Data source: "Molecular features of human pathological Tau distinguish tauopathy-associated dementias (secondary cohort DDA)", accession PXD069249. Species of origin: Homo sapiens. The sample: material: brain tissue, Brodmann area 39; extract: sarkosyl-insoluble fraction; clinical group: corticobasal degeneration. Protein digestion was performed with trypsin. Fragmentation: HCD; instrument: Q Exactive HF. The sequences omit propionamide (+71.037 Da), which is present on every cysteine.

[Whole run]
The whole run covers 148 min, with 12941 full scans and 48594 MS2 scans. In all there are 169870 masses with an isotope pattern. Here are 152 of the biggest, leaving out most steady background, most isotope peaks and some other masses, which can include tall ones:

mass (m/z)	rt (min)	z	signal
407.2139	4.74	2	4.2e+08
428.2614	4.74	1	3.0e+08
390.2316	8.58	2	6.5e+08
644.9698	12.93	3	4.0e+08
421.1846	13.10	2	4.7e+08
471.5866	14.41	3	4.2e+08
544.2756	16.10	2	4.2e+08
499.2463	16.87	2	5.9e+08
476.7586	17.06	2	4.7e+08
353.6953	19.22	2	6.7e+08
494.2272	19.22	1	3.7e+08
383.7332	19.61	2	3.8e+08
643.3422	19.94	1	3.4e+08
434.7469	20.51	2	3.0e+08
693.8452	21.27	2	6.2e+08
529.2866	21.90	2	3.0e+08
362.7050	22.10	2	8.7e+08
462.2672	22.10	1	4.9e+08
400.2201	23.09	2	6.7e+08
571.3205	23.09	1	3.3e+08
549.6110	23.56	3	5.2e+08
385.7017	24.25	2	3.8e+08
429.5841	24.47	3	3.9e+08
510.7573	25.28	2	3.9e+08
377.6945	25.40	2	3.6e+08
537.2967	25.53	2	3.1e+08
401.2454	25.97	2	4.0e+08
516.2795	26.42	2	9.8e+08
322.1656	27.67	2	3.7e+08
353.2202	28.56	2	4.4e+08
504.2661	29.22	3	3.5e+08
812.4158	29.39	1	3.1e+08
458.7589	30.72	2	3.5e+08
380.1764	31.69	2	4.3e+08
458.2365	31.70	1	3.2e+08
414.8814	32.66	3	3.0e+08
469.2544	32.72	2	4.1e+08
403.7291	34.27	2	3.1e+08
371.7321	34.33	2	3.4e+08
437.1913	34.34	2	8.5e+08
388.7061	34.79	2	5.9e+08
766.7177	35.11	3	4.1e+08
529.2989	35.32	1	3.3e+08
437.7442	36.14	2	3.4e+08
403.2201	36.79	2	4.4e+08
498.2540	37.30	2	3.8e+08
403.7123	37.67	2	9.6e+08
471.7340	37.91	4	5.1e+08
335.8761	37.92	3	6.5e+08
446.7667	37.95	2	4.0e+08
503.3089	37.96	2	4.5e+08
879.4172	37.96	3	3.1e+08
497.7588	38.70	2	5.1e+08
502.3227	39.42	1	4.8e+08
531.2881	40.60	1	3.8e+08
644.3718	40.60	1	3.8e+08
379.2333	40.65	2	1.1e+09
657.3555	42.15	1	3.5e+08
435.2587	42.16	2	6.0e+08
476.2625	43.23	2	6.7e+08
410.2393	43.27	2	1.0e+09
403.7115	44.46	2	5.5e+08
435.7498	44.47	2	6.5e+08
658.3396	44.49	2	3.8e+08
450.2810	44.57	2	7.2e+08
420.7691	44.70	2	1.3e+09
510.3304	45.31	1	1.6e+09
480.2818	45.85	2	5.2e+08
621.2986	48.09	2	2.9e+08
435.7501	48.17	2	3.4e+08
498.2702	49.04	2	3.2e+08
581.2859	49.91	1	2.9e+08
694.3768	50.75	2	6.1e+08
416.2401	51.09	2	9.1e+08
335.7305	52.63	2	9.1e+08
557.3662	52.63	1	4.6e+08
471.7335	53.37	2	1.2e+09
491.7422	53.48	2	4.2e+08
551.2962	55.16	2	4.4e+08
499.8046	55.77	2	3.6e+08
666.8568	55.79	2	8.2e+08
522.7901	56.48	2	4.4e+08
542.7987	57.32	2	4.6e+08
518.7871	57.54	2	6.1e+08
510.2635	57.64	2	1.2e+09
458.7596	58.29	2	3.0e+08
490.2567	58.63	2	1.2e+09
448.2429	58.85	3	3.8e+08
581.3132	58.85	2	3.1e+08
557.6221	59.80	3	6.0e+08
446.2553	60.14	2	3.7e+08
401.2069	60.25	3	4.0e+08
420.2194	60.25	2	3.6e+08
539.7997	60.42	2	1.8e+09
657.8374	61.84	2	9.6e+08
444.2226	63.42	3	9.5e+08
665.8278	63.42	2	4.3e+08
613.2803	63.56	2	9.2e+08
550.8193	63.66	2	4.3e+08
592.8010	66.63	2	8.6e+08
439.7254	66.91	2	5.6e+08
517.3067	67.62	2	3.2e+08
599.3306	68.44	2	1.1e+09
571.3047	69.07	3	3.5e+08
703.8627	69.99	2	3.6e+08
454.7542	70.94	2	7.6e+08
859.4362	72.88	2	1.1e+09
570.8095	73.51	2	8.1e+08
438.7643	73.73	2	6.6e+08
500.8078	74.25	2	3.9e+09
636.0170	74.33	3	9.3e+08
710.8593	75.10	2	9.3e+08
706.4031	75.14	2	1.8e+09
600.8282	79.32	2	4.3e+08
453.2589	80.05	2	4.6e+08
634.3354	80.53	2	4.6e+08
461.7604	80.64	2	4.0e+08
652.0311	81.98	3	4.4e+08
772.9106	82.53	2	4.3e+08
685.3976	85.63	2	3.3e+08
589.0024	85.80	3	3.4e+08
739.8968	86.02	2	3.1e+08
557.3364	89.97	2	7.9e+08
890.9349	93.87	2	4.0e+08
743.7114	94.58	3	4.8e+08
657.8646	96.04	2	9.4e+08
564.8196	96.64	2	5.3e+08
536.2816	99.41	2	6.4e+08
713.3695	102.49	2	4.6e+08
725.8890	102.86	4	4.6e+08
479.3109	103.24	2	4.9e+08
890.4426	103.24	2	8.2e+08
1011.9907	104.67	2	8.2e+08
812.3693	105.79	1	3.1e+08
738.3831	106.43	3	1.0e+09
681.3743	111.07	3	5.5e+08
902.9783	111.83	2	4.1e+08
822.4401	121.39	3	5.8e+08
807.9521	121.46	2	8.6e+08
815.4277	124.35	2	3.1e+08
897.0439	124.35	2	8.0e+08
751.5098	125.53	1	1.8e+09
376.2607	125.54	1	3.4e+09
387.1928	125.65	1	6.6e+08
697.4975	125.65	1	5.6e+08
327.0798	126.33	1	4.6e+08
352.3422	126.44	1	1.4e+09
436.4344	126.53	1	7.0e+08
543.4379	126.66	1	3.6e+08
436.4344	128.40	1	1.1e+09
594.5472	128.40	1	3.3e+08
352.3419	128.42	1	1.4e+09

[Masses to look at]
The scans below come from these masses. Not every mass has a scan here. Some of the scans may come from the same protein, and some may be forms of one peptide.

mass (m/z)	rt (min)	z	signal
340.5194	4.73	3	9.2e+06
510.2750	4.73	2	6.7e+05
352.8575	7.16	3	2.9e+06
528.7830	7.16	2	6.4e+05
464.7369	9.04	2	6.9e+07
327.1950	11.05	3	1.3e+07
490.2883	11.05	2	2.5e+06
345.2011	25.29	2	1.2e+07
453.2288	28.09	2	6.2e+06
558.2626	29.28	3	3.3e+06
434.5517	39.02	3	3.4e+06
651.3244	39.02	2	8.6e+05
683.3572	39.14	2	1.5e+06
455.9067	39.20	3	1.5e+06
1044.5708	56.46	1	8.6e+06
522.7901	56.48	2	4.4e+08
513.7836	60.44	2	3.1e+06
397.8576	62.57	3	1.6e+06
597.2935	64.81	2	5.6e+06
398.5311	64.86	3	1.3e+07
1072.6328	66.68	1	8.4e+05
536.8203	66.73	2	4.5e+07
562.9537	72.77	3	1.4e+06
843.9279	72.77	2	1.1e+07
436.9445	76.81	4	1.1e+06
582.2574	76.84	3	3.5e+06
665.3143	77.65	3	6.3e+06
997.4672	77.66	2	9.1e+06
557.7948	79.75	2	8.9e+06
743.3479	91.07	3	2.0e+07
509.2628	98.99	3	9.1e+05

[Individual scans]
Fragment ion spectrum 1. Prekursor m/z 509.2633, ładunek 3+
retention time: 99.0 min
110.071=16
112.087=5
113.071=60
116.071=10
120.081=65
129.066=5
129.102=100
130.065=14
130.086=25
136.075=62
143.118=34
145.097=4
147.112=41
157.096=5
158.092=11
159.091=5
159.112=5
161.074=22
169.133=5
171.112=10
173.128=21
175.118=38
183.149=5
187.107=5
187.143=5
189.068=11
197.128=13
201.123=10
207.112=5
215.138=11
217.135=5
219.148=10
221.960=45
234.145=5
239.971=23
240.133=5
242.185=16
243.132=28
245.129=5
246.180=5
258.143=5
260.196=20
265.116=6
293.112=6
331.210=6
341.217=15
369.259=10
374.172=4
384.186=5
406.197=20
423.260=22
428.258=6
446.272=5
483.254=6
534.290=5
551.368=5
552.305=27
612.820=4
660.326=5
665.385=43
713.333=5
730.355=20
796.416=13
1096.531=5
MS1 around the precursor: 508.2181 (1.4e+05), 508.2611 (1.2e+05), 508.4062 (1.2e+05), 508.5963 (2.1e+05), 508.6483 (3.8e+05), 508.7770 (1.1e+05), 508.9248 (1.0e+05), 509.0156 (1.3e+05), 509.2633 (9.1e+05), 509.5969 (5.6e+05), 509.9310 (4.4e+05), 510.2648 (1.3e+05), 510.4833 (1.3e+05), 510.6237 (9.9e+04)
Best match: GMLKDNAMLEYLK (prob. 99%)
From: Ezrin (EZR, P15311)
Peaks accounted for:
mz,ion
129.10,y1-H2O
136.08,imm. Y
665.39,y5
147.11,y1
552.31,y4
130.09,y1-NH3
161.07,a2
423.26,y3
260.20,y2
730.36,b7
406.20,int. LEY
242.19,y2-H2O
796.42,y6
189.07,b2
534.29,y4-H2O
713.33,b7-NH3
207.11,b4-NH3^2+
1096.53,y9
612.82,y10^2+
374.17,int. MLE

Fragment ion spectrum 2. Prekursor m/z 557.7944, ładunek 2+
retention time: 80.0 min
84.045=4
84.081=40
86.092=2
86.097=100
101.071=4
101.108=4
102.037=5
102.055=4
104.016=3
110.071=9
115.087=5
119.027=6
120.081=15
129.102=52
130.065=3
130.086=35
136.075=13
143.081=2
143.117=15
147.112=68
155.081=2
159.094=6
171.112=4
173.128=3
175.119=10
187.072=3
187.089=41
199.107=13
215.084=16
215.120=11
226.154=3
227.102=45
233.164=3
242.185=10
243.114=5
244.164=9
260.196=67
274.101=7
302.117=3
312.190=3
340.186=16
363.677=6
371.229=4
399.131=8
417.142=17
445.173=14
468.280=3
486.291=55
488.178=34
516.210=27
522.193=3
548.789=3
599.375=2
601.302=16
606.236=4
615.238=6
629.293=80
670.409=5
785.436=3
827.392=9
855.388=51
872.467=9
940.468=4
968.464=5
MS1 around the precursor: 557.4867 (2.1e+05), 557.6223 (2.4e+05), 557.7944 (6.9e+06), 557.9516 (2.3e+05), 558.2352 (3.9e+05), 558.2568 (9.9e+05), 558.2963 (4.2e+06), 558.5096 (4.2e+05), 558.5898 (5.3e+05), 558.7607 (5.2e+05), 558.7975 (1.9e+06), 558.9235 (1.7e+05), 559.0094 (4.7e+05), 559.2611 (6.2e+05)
Best match: unassigned

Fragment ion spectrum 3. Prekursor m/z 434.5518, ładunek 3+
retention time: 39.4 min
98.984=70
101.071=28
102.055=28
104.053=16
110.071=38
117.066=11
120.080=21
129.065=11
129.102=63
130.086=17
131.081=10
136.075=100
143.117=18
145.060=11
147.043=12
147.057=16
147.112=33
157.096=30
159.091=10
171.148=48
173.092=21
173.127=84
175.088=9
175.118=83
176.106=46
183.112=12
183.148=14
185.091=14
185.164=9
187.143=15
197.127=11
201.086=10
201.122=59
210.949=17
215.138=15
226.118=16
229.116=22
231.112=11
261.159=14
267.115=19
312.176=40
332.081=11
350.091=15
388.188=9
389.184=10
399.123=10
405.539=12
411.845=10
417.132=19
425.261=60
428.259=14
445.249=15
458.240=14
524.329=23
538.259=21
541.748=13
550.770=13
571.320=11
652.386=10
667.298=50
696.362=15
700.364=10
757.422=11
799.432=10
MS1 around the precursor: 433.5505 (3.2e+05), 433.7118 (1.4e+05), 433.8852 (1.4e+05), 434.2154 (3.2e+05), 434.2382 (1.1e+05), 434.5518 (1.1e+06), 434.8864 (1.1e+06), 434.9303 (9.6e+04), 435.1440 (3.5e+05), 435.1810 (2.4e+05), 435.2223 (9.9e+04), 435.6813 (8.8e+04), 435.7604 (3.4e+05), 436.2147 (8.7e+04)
Best match: SPQYCQVIHR (prob. 99%)
From: Methanethiol oxidase (SELENBP1, Q13228)
Peaks accounted for:
mz,ion
136.08,imm. Y
175.12,y1
425.26,y3
312.18,y2
110.07,imm. H
157.10,a2
101.07,imm. Q
524.33,y4
185.09,b2
550.77,y8-NH3^2+
405.54,y9^3+
652.39,y5

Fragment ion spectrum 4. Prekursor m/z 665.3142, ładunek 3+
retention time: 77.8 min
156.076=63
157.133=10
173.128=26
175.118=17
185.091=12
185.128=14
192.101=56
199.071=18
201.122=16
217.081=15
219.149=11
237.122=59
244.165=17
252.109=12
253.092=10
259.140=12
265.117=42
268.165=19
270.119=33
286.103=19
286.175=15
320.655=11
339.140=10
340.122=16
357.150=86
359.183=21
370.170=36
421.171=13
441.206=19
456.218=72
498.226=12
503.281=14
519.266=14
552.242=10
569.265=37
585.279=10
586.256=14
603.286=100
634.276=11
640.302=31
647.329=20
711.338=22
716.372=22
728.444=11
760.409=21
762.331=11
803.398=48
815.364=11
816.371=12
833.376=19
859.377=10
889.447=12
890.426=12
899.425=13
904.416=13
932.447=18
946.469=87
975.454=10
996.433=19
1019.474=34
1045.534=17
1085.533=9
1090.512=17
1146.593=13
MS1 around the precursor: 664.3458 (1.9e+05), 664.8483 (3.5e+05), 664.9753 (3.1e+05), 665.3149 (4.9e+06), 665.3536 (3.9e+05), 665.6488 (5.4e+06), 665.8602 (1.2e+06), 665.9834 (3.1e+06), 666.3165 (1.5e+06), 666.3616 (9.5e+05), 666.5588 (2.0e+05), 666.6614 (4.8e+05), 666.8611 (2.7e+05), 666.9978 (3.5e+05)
Best match: YTPSGQAGAAASESLFVSNH (prob. 99%)
From: Fructose-bisphosphate aldolase A (ALDOA, P04075)
Peaks accounted for:
mz,ion
603.29,y5
357.15,y3
456.22,y4
156.08,y1
237.12,a2
803.40,y7
265.12,b2
370.17,int. PSGQ
1019.47,y9
270.12,y2
173.13,int. SL-CO
716.37,y6
441.21,int. PSGQA
833.38,b9
932.45,y8
199.07,int. SE-H2O
1090.51,y10
201.12,int. SL
340.12,y3-NH3
217.08,int. SE
586.26,y5-NH3
904.42,b10
252.11,y2-H2O
498.23,int. PSGQAG
185.09,int. PS
634.28,b6
762.33,b8
815.36,b9-H2O
339.14,y3-H2O
253.09,y2-NH3
585.28,y5-H2O
975.45,b11

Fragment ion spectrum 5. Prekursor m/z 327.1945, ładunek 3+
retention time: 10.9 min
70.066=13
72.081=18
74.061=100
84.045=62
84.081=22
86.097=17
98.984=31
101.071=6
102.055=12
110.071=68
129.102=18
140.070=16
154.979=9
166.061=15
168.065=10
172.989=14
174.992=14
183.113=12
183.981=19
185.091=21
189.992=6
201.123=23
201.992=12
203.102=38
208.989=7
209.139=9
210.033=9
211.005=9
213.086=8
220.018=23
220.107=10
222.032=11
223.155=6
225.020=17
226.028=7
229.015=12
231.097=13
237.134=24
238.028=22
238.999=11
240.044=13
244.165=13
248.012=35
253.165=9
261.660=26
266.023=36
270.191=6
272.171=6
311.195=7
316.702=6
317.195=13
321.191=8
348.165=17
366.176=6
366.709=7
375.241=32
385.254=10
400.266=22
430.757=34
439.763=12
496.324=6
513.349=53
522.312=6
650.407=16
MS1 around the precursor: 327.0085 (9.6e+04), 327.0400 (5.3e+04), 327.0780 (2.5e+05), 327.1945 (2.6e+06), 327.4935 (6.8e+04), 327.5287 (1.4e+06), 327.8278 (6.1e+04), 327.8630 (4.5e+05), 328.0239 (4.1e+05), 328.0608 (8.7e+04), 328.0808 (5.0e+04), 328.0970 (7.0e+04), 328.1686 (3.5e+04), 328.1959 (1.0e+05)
Best match: TEVHIRPK (prob. 99%)
From: Cytosol aminopeptidase (LAP3, P28838)
Peaks accounted for:
mz,ion
74.06,y1^2+
110.07,imm. H
84.05,imm. E-H2O
513.35,y4
203.10,a2
430.76,y7-H2O^2+
375.24,y6^2+
237.13,int. VH
400.27,y3
84.08,imm. K-NH3
129.10,y1-H2O
72.08,imm. V
348.17,int. EVH-H2O
86.10,imm. L/I
650.41,y5
70.07,imm. P
244.17,y2
231.10,b2
317.20,y5-NH3^2+
439.76,y7^2+
102.06,imm. E
209.14,int. VH-CO
321.19,precursor-H2O^3+
213.09,b2-H2O
270.19,int. IR
366.18,int. EVH
496.32,y4-NH3

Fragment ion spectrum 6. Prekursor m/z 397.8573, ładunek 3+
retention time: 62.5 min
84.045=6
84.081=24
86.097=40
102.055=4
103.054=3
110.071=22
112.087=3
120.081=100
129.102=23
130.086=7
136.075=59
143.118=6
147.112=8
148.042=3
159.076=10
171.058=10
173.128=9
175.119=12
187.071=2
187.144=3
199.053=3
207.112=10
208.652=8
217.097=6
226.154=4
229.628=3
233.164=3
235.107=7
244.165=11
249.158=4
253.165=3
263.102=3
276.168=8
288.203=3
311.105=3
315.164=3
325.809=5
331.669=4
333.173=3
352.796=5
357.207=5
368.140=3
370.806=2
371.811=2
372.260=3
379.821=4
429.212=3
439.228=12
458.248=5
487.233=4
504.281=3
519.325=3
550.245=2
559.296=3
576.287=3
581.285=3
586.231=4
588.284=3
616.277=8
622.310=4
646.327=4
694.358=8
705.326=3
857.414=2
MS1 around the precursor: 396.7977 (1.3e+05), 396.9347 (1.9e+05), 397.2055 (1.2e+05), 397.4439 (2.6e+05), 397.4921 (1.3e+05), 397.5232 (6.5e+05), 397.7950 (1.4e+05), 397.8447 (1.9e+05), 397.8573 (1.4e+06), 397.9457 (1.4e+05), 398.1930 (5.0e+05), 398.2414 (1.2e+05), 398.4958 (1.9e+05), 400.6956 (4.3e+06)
Best match: no confident match

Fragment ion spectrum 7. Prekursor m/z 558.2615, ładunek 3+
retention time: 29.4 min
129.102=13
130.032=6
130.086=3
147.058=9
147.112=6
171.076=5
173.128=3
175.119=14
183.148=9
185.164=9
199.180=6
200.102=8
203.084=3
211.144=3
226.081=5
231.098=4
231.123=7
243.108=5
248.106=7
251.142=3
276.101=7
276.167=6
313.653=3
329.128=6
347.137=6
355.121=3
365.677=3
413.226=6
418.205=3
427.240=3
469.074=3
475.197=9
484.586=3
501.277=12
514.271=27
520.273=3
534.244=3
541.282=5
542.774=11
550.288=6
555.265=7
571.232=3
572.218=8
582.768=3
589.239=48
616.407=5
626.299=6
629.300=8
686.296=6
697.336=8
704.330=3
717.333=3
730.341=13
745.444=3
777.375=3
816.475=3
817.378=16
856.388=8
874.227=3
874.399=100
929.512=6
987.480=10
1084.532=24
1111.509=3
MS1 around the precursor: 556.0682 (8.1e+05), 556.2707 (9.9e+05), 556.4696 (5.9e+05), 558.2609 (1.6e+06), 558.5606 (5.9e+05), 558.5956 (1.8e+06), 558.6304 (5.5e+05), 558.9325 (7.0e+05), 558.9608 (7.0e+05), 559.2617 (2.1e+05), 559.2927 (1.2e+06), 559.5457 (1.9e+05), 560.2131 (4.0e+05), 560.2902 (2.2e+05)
Best match: CTAQNPLGSTDTHTR (prob. 99%)
From: Immunoglobulin superfamily member 21 (IGSF21, Q96ID5)
Peaks accounted for:
mz,ion
874.40,y8
589.24,b5
514.27,y4
1084.53,y10
817.38,y7
175.12,y1
730.34,y6
542.77,y10^2+
987.48,y9
475.20,b4
183.15,int. PL-CO
147.06,a1
200.10,int. AQ
629.30,y5
856.39,b8
572.22,b5-NH3
248.11,a2
276.10,b2
329.13,b3-H2O
413.23,y3
347.14,b3
276.17,y2
686.30,b6
243.11,int. QN
365.68,y6^2+
571.23,b5-H2O
211.14,int. PL

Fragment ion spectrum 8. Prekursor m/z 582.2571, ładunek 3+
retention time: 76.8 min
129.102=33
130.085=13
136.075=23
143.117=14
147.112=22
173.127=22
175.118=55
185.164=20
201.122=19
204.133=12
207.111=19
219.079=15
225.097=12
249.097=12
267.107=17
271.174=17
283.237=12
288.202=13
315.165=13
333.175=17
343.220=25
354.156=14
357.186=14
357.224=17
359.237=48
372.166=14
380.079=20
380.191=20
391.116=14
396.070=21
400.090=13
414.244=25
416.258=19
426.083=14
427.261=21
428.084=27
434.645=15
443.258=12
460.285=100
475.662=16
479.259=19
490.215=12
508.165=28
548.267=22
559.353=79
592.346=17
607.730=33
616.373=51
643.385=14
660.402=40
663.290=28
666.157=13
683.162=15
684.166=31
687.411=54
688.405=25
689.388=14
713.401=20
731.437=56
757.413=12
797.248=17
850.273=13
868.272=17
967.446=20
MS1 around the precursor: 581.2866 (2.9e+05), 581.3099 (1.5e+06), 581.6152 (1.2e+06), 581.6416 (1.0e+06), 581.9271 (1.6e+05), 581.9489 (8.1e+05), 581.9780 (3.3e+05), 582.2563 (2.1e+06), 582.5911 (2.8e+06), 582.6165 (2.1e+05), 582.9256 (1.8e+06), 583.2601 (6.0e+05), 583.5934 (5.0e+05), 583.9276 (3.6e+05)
Best match: FSHEEIAM[Oxidation]ATVTALR with an iron(III) ion in place of three protons (+52.911 Da); the site is not settled (prob. 90%)
From: Fructose-bisphosphate aldolase A (ALDOA, P04075)
Peaks accounted for:
mz,ion
460.29,y4
559.35,y5
731.44,y7
175.12,y1
359.24,y3
660.40,y6
207.11,a2
271.17,y2-NH3
683.16,b5
372.17,b3
354.16,b3-H2O
288.20,y2
443.26,y4-NH3

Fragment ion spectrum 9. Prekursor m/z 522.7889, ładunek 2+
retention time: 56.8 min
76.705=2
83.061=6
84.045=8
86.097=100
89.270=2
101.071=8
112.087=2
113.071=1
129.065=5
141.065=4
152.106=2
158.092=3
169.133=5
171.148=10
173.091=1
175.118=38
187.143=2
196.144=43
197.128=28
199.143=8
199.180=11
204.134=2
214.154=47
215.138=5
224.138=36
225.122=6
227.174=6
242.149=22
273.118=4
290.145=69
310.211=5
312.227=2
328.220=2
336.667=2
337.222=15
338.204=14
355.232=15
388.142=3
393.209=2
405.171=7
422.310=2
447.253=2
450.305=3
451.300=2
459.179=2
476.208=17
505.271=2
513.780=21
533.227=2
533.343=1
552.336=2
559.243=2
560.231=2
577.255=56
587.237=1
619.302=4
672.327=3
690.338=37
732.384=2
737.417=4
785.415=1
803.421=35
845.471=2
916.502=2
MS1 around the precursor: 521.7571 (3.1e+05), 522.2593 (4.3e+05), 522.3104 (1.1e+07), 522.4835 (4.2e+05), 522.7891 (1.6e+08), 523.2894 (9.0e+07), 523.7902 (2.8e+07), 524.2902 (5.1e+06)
Best match: QLLLTADDR (prob. 99%)
From: Fructose-bisphosphate aldolase A (ALDOA, P04075)
Peaks accounted for:
mz,ion
86.10,imm. L/I
290.15,y2
577.26,y5
214.15,a2
175.12,y1
690.34,y6
224.14,b2-H2O
803.42,y7
197.13,int. LT-H2O
242.15,b2
513.78,precursor-H2O^2+
476.21,y4
337.22,b3-H2O
355.23,b3
338.20,b3-NH3
199.18,int. LL-CO
84.05,imm. Q-NH3
101.07,a1
405.17,y3
227.17,int. LL
225.12,b2-NH3
310.21,int. LLT-H2O
215.14,int. LT
737.42,b7-H2O
273.12,y2-NH3
450.31,b4-H2O
672.33,y6-H2O
158.09,y1-NH3
388.14,y3-NH3
336.67,y6-H2O^2+
187.14,int. LT-CO
393.21,y7-H2O^2+
560.23,y5-NH3
916.50,y8
112.09,imm. R-NH3
552.34,b5-NH3
328.22,int. LLT
459.18,y4-NH3
559.24,y5-H2O
785.42,y7-H2O
173.09,int. TA

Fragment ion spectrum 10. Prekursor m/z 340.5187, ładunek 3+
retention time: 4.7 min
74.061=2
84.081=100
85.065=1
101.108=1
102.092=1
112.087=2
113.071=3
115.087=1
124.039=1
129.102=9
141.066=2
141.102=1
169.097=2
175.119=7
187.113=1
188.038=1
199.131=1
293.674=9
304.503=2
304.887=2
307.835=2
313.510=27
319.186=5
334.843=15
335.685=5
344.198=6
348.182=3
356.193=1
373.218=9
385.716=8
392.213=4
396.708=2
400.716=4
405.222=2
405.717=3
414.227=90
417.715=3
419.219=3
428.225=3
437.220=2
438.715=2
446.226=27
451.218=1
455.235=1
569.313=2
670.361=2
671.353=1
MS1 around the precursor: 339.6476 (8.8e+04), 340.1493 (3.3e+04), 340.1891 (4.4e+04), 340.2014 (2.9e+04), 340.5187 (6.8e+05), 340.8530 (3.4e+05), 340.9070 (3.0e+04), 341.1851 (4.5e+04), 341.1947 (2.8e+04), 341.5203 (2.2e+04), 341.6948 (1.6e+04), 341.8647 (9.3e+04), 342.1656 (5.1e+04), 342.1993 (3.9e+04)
Best match: KGM[Oxidation]TGRPTR (prob. 99%)
From: Cytosol aminopeptidase (LAP3, P28838)
Peaks accounted for:
mz,ion
84.08,imm. K-NH3
414.23,y8-CH4SO^2+
446.23,y8^2+
334.84,precursor-NH3^3+
293.67,y5^2+
373.22,y3
385.72,y7-CH4SO^2+
175.12,y1
344.20,y6^2+
335.69,y6-NH3^2+
319.19,precursor-CH4SO^3+
417.72,y7^2+
670.36,y6-NH3
569.31,y5-NH3
112.09,imm. R-NH3
169.10,b2-NH3
437.22,y8-H2O^2+
74.06,imm. T
187.11,y3^2+
356.19,y3-NH3
101.11,a1

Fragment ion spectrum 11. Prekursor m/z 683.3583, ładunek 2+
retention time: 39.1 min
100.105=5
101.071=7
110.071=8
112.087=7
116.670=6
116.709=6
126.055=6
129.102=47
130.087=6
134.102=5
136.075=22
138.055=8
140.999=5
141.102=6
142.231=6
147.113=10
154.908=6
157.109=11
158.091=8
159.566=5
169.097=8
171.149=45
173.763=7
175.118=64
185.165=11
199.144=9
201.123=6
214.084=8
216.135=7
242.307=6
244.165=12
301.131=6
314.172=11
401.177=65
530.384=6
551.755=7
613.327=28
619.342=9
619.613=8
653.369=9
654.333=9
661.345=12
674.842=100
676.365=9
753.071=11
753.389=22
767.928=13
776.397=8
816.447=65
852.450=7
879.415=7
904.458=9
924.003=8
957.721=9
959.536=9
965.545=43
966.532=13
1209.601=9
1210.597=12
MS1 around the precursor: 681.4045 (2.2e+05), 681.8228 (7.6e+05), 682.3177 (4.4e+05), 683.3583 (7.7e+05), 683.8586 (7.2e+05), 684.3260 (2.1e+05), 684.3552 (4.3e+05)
Best match: REDLVYQSTVR (prob. 99%)
From: Immunoglobulin superfamily member 21 (IGSF21, Q96ID5)
Peaks accounted for:
mz,ion
674.84,precursor-NH3^2+
401.18,b3
175.12,y1
965.55,y8
613.33,b5
136.08,imm. Y
753.39,y6
1210.60,y10 M+1
157.11,y1-H2O
1209.60,y10
904.46,b7
776.40,b6
158.09,y1-NH3
112.09,imm. R-NH3
852.45,y7
101.07,imm. Q
201.12,int. TV

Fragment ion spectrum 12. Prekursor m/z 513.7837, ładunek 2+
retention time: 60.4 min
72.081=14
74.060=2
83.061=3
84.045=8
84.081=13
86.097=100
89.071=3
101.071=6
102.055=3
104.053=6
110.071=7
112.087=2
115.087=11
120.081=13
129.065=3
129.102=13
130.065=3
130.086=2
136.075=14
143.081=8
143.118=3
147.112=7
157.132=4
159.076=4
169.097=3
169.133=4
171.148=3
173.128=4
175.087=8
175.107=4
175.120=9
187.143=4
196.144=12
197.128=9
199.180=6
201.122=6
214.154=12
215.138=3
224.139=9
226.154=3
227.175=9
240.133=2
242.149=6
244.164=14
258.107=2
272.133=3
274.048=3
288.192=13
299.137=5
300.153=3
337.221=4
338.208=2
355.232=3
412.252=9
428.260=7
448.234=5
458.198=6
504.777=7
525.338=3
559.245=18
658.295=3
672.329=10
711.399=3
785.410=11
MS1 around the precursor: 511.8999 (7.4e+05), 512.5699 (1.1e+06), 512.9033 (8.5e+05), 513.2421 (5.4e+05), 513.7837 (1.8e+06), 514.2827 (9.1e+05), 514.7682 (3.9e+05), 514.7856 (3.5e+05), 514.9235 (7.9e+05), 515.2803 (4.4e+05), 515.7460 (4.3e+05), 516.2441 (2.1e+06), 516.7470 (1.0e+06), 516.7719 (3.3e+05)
Relative to scan 9, this peptide measures about 18.01 Da lighter. Recurring here: scan 9's b2, b3 and y1. Moved by the same mass: scan 9's y2 to 272.13, y4 to 458.20, y5 to 559.25, y6 to 672.33, y7 to 785.41.
Best match: QLLLTADD[Dehydrated]R (prob. 70%); QLLLTAD[Dehydrated]DR (prob. 20%)
From: Fructose-bisphosphate aldolase A (ALDOA, P04075)
Peaks accounted for (best match):
mz,ion
86.10,imm. L/I
559.25,y5
214.15,a2
785.41,y7
672.33,y6
227.18,int. LL
224.14,b2-H2O
175.12,y1
197.13,int. LT-H2O
84.05,imm. Q-NH3
504.78,precursor-H2O^2+
101.07,a1
199.18,int. LL-CO
242.15,b2
458.20,y4
187.14,int. LT-CO
337.22,b3-H2O
355.23,b3
272.13,y2
215.14,int. LT
74.06,imm. T
338.21,b3-NH3
112.09,imm. R-NH3

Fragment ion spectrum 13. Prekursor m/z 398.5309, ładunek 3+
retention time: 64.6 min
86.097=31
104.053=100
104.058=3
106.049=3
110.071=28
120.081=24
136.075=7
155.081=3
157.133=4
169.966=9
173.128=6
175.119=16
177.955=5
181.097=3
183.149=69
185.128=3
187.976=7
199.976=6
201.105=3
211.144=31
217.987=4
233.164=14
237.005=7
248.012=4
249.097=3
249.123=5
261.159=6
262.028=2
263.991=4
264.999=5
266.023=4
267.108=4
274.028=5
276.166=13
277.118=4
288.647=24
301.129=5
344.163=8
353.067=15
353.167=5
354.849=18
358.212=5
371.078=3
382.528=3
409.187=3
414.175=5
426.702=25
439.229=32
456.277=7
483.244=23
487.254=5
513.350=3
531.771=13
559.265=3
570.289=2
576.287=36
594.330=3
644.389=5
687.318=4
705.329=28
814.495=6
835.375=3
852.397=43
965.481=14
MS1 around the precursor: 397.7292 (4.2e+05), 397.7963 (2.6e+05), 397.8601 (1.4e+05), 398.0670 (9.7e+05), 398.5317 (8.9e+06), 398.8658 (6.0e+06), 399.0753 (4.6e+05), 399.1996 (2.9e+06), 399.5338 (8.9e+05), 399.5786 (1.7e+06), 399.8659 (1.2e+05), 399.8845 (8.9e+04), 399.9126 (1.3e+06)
Best match: MPLFEHYTR (prob. 99%)
From: Cytosol aminopeptidase (LAP3, P28838)
Peaks accounted for:
mz,ion
104.05,imm. M
183.15,int. PL-CO
852.40,y6
576.29,y4
439.23,y3
211.14,int. PL
86.10,imm. L/I
705.33,y5
110.07,imm. H
426.70,y6^2+
120.08,imm. F
288.65,y4^2+
483.24,y7^2+
354.85,y8^3+
175.12,y1
965.48,y7
233.16,int. LF-CO
276.17,y2
531.77,y8^2+
344.16,y5-H2O^2+
136.08,imm. Y
261.16,int. LF
249.12,int. FE-CO
414.18,int. FEH
358.21,int. PLF
353.17,y5^2+
487.25,int. PLFE
301.13,int. HY
277.12,int. FE
267.11,int. EH
687.32,y5-H2O
249.10,int. EH-H2O
559.27,y4-NH3
201.11,a2
835.38,y6-NH3

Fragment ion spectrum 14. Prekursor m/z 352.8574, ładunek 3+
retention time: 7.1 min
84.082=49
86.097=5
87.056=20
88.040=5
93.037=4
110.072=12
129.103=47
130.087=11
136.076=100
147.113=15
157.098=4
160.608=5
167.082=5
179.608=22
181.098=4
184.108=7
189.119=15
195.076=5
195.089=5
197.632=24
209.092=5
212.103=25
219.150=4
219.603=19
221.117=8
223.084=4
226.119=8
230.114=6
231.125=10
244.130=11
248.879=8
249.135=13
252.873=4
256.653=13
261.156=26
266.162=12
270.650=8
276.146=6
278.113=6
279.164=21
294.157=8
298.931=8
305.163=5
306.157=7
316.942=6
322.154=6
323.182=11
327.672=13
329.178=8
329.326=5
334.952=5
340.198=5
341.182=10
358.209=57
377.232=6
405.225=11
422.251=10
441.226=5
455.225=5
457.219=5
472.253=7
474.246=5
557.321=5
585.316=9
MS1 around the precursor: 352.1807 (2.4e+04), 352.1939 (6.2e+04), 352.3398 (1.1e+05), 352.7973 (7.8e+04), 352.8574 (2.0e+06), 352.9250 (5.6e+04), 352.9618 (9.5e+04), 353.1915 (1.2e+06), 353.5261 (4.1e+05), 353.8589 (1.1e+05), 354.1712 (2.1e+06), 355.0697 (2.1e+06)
Best match: KHGVYNPNK (prob. 99%)
From: Malate dehydrogenase, mitochondrial (MDH2, P40926)
Peaks accounted for:
mz,ion
136.08,imm. Y
358.21,y3
84.08,imm. K-NH3
129.10,y1-H2O
261.16,y2
212.10,int. NP
179.61,y3^2+
87.06,imm. N
147.11,y1
249.14,b2-NH3
110.07,imm. H
266.16,b2
405.23,b4-NH3
244.13,y2-NH3
130.09,y1-NH3
323.18,b3
422.25,b4
341.18,y3-NH3
585.32,b5
294.16,int. HGV
306.16,b3-NH3
472.25,y4
184.11,int. NP-CO
278.11,int. YN
195.09,int. HG
340.20,y3-H2O
455.23,y4-NH3
557.32,a5
457.22,int. HGVY
157.10,int. GV

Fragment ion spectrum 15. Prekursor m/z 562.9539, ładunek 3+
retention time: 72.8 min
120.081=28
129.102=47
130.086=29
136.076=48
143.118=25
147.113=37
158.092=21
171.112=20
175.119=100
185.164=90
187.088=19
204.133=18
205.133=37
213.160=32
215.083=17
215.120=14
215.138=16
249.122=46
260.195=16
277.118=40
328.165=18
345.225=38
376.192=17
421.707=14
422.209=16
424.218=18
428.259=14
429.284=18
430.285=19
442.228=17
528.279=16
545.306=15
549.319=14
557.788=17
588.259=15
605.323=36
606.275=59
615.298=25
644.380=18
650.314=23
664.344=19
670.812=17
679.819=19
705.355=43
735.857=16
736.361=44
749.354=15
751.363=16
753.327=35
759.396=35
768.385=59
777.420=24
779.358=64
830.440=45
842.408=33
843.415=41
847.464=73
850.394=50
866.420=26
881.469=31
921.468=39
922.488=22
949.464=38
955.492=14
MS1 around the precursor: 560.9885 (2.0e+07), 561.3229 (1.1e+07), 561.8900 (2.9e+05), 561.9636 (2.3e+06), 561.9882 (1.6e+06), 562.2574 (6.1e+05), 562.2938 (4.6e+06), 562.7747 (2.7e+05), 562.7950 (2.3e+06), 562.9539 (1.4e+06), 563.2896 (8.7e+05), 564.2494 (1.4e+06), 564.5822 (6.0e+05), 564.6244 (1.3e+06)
Best match: QVVDCQLADVNNIGK (prob. 90%)
From: Cytosol aminopeptidase (LAP3, P28838)
Peaks accounted for:
mz,ion
129.10,y1-H2O
830.44,y8
147.11,y1
759.40,y7
130.09,y1-NH3
644.38,y6
204.13,y2
424.22,b4-H2O
442.23,b4
528.28,y5-NH3
545.31,y5

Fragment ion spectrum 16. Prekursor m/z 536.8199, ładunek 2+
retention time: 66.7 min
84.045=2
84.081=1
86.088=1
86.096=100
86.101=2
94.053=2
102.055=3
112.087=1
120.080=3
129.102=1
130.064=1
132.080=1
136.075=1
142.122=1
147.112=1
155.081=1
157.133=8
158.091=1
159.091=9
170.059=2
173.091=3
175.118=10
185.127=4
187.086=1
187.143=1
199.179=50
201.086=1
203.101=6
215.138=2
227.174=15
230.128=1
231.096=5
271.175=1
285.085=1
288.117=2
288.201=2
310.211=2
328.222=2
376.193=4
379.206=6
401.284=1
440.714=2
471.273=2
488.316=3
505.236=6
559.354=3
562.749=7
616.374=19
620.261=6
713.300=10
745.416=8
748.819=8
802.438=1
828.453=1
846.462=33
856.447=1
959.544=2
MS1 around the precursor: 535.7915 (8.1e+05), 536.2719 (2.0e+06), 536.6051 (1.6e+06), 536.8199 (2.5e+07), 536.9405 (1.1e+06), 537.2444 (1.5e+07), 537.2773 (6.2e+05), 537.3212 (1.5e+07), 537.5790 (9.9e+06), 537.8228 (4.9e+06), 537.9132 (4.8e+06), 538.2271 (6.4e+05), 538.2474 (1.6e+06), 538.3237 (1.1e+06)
Best match: IITEGASILR (prob. 99%)
From: Protein phosphatase 3 catalytic subunit alpha (PPP3CA, Q08209)
Peaks accounted for:
mz,ion
86.10,imm. L/I
199.18,a2
846.46,y8
616.37,y6
227.17,b2
175.12,y1
745.42,y7
203.10,int. TE-CO
231.10,int. TE
488.32,y4
102.06,imm. E
559.35,y5
288.20,y2
84.05,imm. E-H2O
215.14,int. IT
328.22,b3
471.27,y9-H2O^2+
959.54,y9
288.12,int. TEG
310.21,b3-H2O
271.18,y2-NH3
187.14,int. IT-CO
158.09,y1-NH3
828.45,y8-H2O
401.28,y3
112.09,imm. R-NH3

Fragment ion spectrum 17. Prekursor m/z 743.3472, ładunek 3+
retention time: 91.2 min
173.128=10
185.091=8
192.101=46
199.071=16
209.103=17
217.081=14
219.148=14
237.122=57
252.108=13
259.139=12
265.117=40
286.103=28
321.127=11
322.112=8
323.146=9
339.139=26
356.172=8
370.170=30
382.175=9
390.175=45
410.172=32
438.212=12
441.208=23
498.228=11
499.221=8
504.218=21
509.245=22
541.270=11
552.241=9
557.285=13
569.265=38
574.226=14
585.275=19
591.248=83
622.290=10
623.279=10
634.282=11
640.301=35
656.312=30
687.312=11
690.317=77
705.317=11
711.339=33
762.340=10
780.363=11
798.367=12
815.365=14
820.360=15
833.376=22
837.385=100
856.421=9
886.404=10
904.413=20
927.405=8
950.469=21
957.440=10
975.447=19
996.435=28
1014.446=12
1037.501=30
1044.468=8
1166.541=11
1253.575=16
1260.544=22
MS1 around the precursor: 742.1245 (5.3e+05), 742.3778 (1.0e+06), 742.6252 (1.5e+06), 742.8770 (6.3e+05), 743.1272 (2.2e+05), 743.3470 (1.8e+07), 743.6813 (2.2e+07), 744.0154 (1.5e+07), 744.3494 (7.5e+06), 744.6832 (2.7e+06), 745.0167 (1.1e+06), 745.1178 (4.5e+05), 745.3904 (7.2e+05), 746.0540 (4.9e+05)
Compared with scan 4, the neutral mass is about 234.10 Da heavier. Shared peaks include scan 4's b2, b6, b8, b9, b10 and b11. Shifted by that mass: that scan's y1 to 390.18 (y3 here), y2 to 504.22 (y4 here), y3 to 591.25 (y5 here), y4 to 690.32 (y6 here), y5 to 837.39 (y7 here).
Best match: YTPSGQAGAAASESLFVSNHAY (prob. 99%)
From: Fructose-bisphosphate aldolase A (ALDOA, P04075)
Peaks accounted for:
mz,ion
837.39,y7
591.25,y5
690.32,y6
237.12,a2
390.18,y3
265.12,b2
1037.50,y9
370.17,int. PSGQ
339.14,int. SNH
441.21,int. PSGQA
1260.54,b14-H2O
833.38,b9
504.22,y4
950.47,y8
904.41,b10
975.45,b11
209.10,int. HA
199.07,int. SE-H2O
1253.58,y11
820.36,y7-NH3
217.08,int. SE
574.23,y5-NH3
815.37,b9-H2O
252.11,int. NH
321.13,int. SNH-H2O
634.28,b6
498.23,int. PSGQAG
705.32,b7
1166.54,y10
687.31,b7-H2O
886.40,b10-H2O
762.34,b8
957.44,b11-H2O
323.15,int. NHA
1044.47,b12-H2O
185.09,int. PS

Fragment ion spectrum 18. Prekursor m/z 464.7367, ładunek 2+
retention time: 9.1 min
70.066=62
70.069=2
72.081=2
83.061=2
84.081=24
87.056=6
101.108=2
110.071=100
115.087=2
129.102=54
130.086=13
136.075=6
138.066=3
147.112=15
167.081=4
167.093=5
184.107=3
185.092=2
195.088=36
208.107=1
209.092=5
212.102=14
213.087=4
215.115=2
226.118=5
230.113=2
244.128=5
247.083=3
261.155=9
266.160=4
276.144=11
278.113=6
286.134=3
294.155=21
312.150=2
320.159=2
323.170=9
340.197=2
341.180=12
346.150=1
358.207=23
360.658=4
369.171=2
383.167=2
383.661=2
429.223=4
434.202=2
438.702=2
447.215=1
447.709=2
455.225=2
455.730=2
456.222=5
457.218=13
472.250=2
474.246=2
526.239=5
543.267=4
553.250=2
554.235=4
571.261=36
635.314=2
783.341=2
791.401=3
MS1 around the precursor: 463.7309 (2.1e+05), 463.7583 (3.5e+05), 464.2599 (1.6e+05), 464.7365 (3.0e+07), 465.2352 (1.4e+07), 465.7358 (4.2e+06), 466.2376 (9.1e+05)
Against scan 14, this peptide measures about 128.09 Da lighter. Recurring here: scan 14's y1, y2, y3 and y4. Shifted by that mass: that scan's b3 to 195.09 (b2 here), b4 to 294.16 (b3 here), b5 to 457.22 (b4 here).
Best match: HGVYNPNK (prob. 99%)
From: Malate dehydrogenase, mitochondrial (MDH2, P40926)
Peaks accounted for:
mz,ion
110.07,imm. H
70.07,imm. P
129.10,y1-H2O
195.09,b2
571.26,b5
84.08,imm. K-NH3
358.21,y3
294.16,b3
147.11,y1
212.10,int. NP
457.22,b4
130.09,y1-NH3
341.18,y3-NH3
276.14,b3-H2O
261.16,y2
136.08,imm. Y
87.06,imm. N
278.11,int. YN
456.22,precursor-NH3^2+
244.13,y2-NH3
167.09,a2
266.16,a3
554.24,b5-NH3
543.27,a5
429.22,a4
791.40,y7
184.11,int. NP-CO
286.13,b5^2+
472.25,y4
340.20,y3-H2O
635.31,y5
320.16,int. GVY
553.25,b5-H2O
455.73,precursor-H2O^2+
455.23,y4-NH3
72.08,imm. V
383.17,b7-NH3^2+
434.20,int. GVYN
101.11,imm. K

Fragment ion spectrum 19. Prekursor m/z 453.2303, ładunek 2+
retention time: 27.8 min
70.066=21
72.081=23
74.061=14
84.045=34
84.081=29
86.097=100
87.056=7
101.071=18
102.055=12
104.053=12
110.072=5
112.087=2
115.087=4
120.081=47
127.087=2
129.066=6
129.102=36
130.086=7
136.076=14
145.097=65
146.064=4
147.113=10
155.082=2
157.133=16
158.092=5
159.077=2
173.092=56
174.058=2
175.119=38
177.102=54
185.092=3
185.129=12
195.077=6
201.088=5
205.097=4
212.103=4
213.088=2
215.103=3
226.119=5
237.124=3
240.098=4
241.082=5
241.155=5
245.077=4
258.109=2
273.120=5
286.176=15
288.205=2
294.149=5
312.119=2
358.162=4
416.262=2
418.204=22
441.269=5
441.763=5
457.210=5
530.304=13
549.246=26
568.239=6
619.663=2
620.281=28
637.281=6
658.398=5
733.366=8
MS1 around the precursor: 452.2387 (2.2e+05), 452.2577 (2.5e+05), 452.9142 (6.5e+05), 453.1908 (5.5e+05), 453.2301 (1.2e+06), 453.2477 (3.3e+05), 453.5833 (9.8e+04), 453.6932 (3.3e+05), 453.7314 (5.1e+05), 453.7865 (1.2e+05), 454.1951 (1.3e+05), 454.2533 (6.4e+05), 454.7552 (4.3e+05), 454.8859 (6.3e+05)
Best match: TALAMGADR (prob. 99%)
From: Electron transfer flavoprotein subunit beta (ETFB, P38117)
Peaks accounted for:
mz,ion
86.10,imm. L/I
145.10,a2
173.09,b2
175.12,y1
620.28,y6
549.25,y5
418.20,y4
101.07,int. GA-CO
157.13,int. AL-CO
286.18,b3
74.06,a1
185.13,int. AL
104.05,imm. M
733.37,y7
129.07,int. GA
273.12,y2-NH3
158.09,y1-NH3
112.09,imm. R-NH3
155.08,b2-H2O

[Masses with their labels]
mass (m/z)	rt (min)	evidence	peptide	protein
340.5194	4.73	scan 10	KGM[Oxidation]TGRPTR	LAP3
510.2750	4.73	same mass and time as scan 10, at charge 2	KGM[Oxidation]TGRPTR	LAP3
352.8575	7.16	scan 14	KHGVYNPNK	MDH2
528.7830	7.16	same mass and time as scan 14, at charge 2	KHGVYNPNK	MDH2
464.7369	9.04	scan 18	HGVYNPNK	MDH2
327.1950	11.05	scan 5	TEVHIRPK	LAP3
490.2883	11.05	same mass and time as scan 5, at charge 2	TEVHIRPK	LAP3
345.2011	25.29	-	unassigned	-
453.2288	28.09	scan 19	TALAMGADR	ETFB
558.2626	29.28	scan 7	CTAQNPLGSTDTHTR	IGSF21
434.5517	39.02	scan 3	SPQYCQVIHR	SELENBP1
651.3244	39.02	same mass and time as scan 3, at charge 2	SPQYCQVIHR	SELENBP1
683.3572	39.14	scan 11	REDLVYQSTVR	IGSF21
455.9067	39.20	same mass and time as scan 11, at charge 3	REDLVYQSTVR	IGSF21
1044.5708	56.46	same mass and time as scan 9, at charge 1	QLLLTADDR	ALDOA
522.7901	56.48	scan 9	QLLLTADDR	ALDOA
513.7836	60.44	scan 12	QLLLTADD[Dehydrated]R (site uncertain)	ALDOA
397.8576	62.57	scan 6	unassigned	-
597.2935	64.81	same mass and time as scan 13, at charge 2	MPLFEHYTR	LAP3
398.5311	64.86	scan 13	MPLFEHYTR	LAP3
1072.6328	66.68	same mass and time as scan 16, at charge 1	IITEGASILR	PPP3CA
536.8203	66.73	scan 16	IITEGASILR	PPP3CA
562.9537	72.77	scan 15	QVVDCQLADVNNIGK	LAP3
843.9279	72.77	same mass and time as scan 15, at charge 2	QVVDCQLADVNNIGK	LAP3
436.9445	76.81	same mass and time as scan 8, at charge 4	FSHEEIAM[Oxidation]ATVTALR, carrying an iron(III) ion in place of three protons (+52.911 Da) at an undetermined site	ALDOA
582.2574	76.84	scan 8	FSHEEIAM[Oxidation]ATVTALR and an iron(III) ion in place of three protons (+52.911 Da), position not fixed by the fragments	ALDOA
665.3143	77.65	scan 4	YTPSGQAGAAASESLFVSNH	ALDOA
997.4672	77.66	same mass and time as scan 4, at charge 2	YTPSGQAGAAASESLFVSNH	ALDOA
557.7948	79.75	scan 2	unassigned	-
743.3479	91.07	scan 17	YTPSGQAGAAASESLFVSNHAY	ALDOA
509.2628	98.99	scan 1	GMLKDNAMLEYLK	EZR

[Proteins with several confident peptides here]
- Scans 4, 8, 9, 12 and 17: 4 peptides of Fructose-bisphosphate aldolase A (ALDOA, P04075). These scans cover residues 61-69, 244-258 and 343-364 of its 364 residues.
- Scans 5, 10, 13 and 15: 4 peptides of Cytosol aminopeptidase (LAP3, P28838). These scans cover residues 230-237, 432-455 and 497-505 of its 519 residues.
- Scans 7 and 11: 2 peptides of Immunoglobulin superfamily member 21 (IGSF21, Q96ID5). These scans cover residues 92-102 and 413-427 of its 467 residues.
- Scans 14 and 18: 2 peptides of Malate dehydrogenase, mitochondrial (MDH2, P40926). These scans cover residues 157-165 of its 338 residues.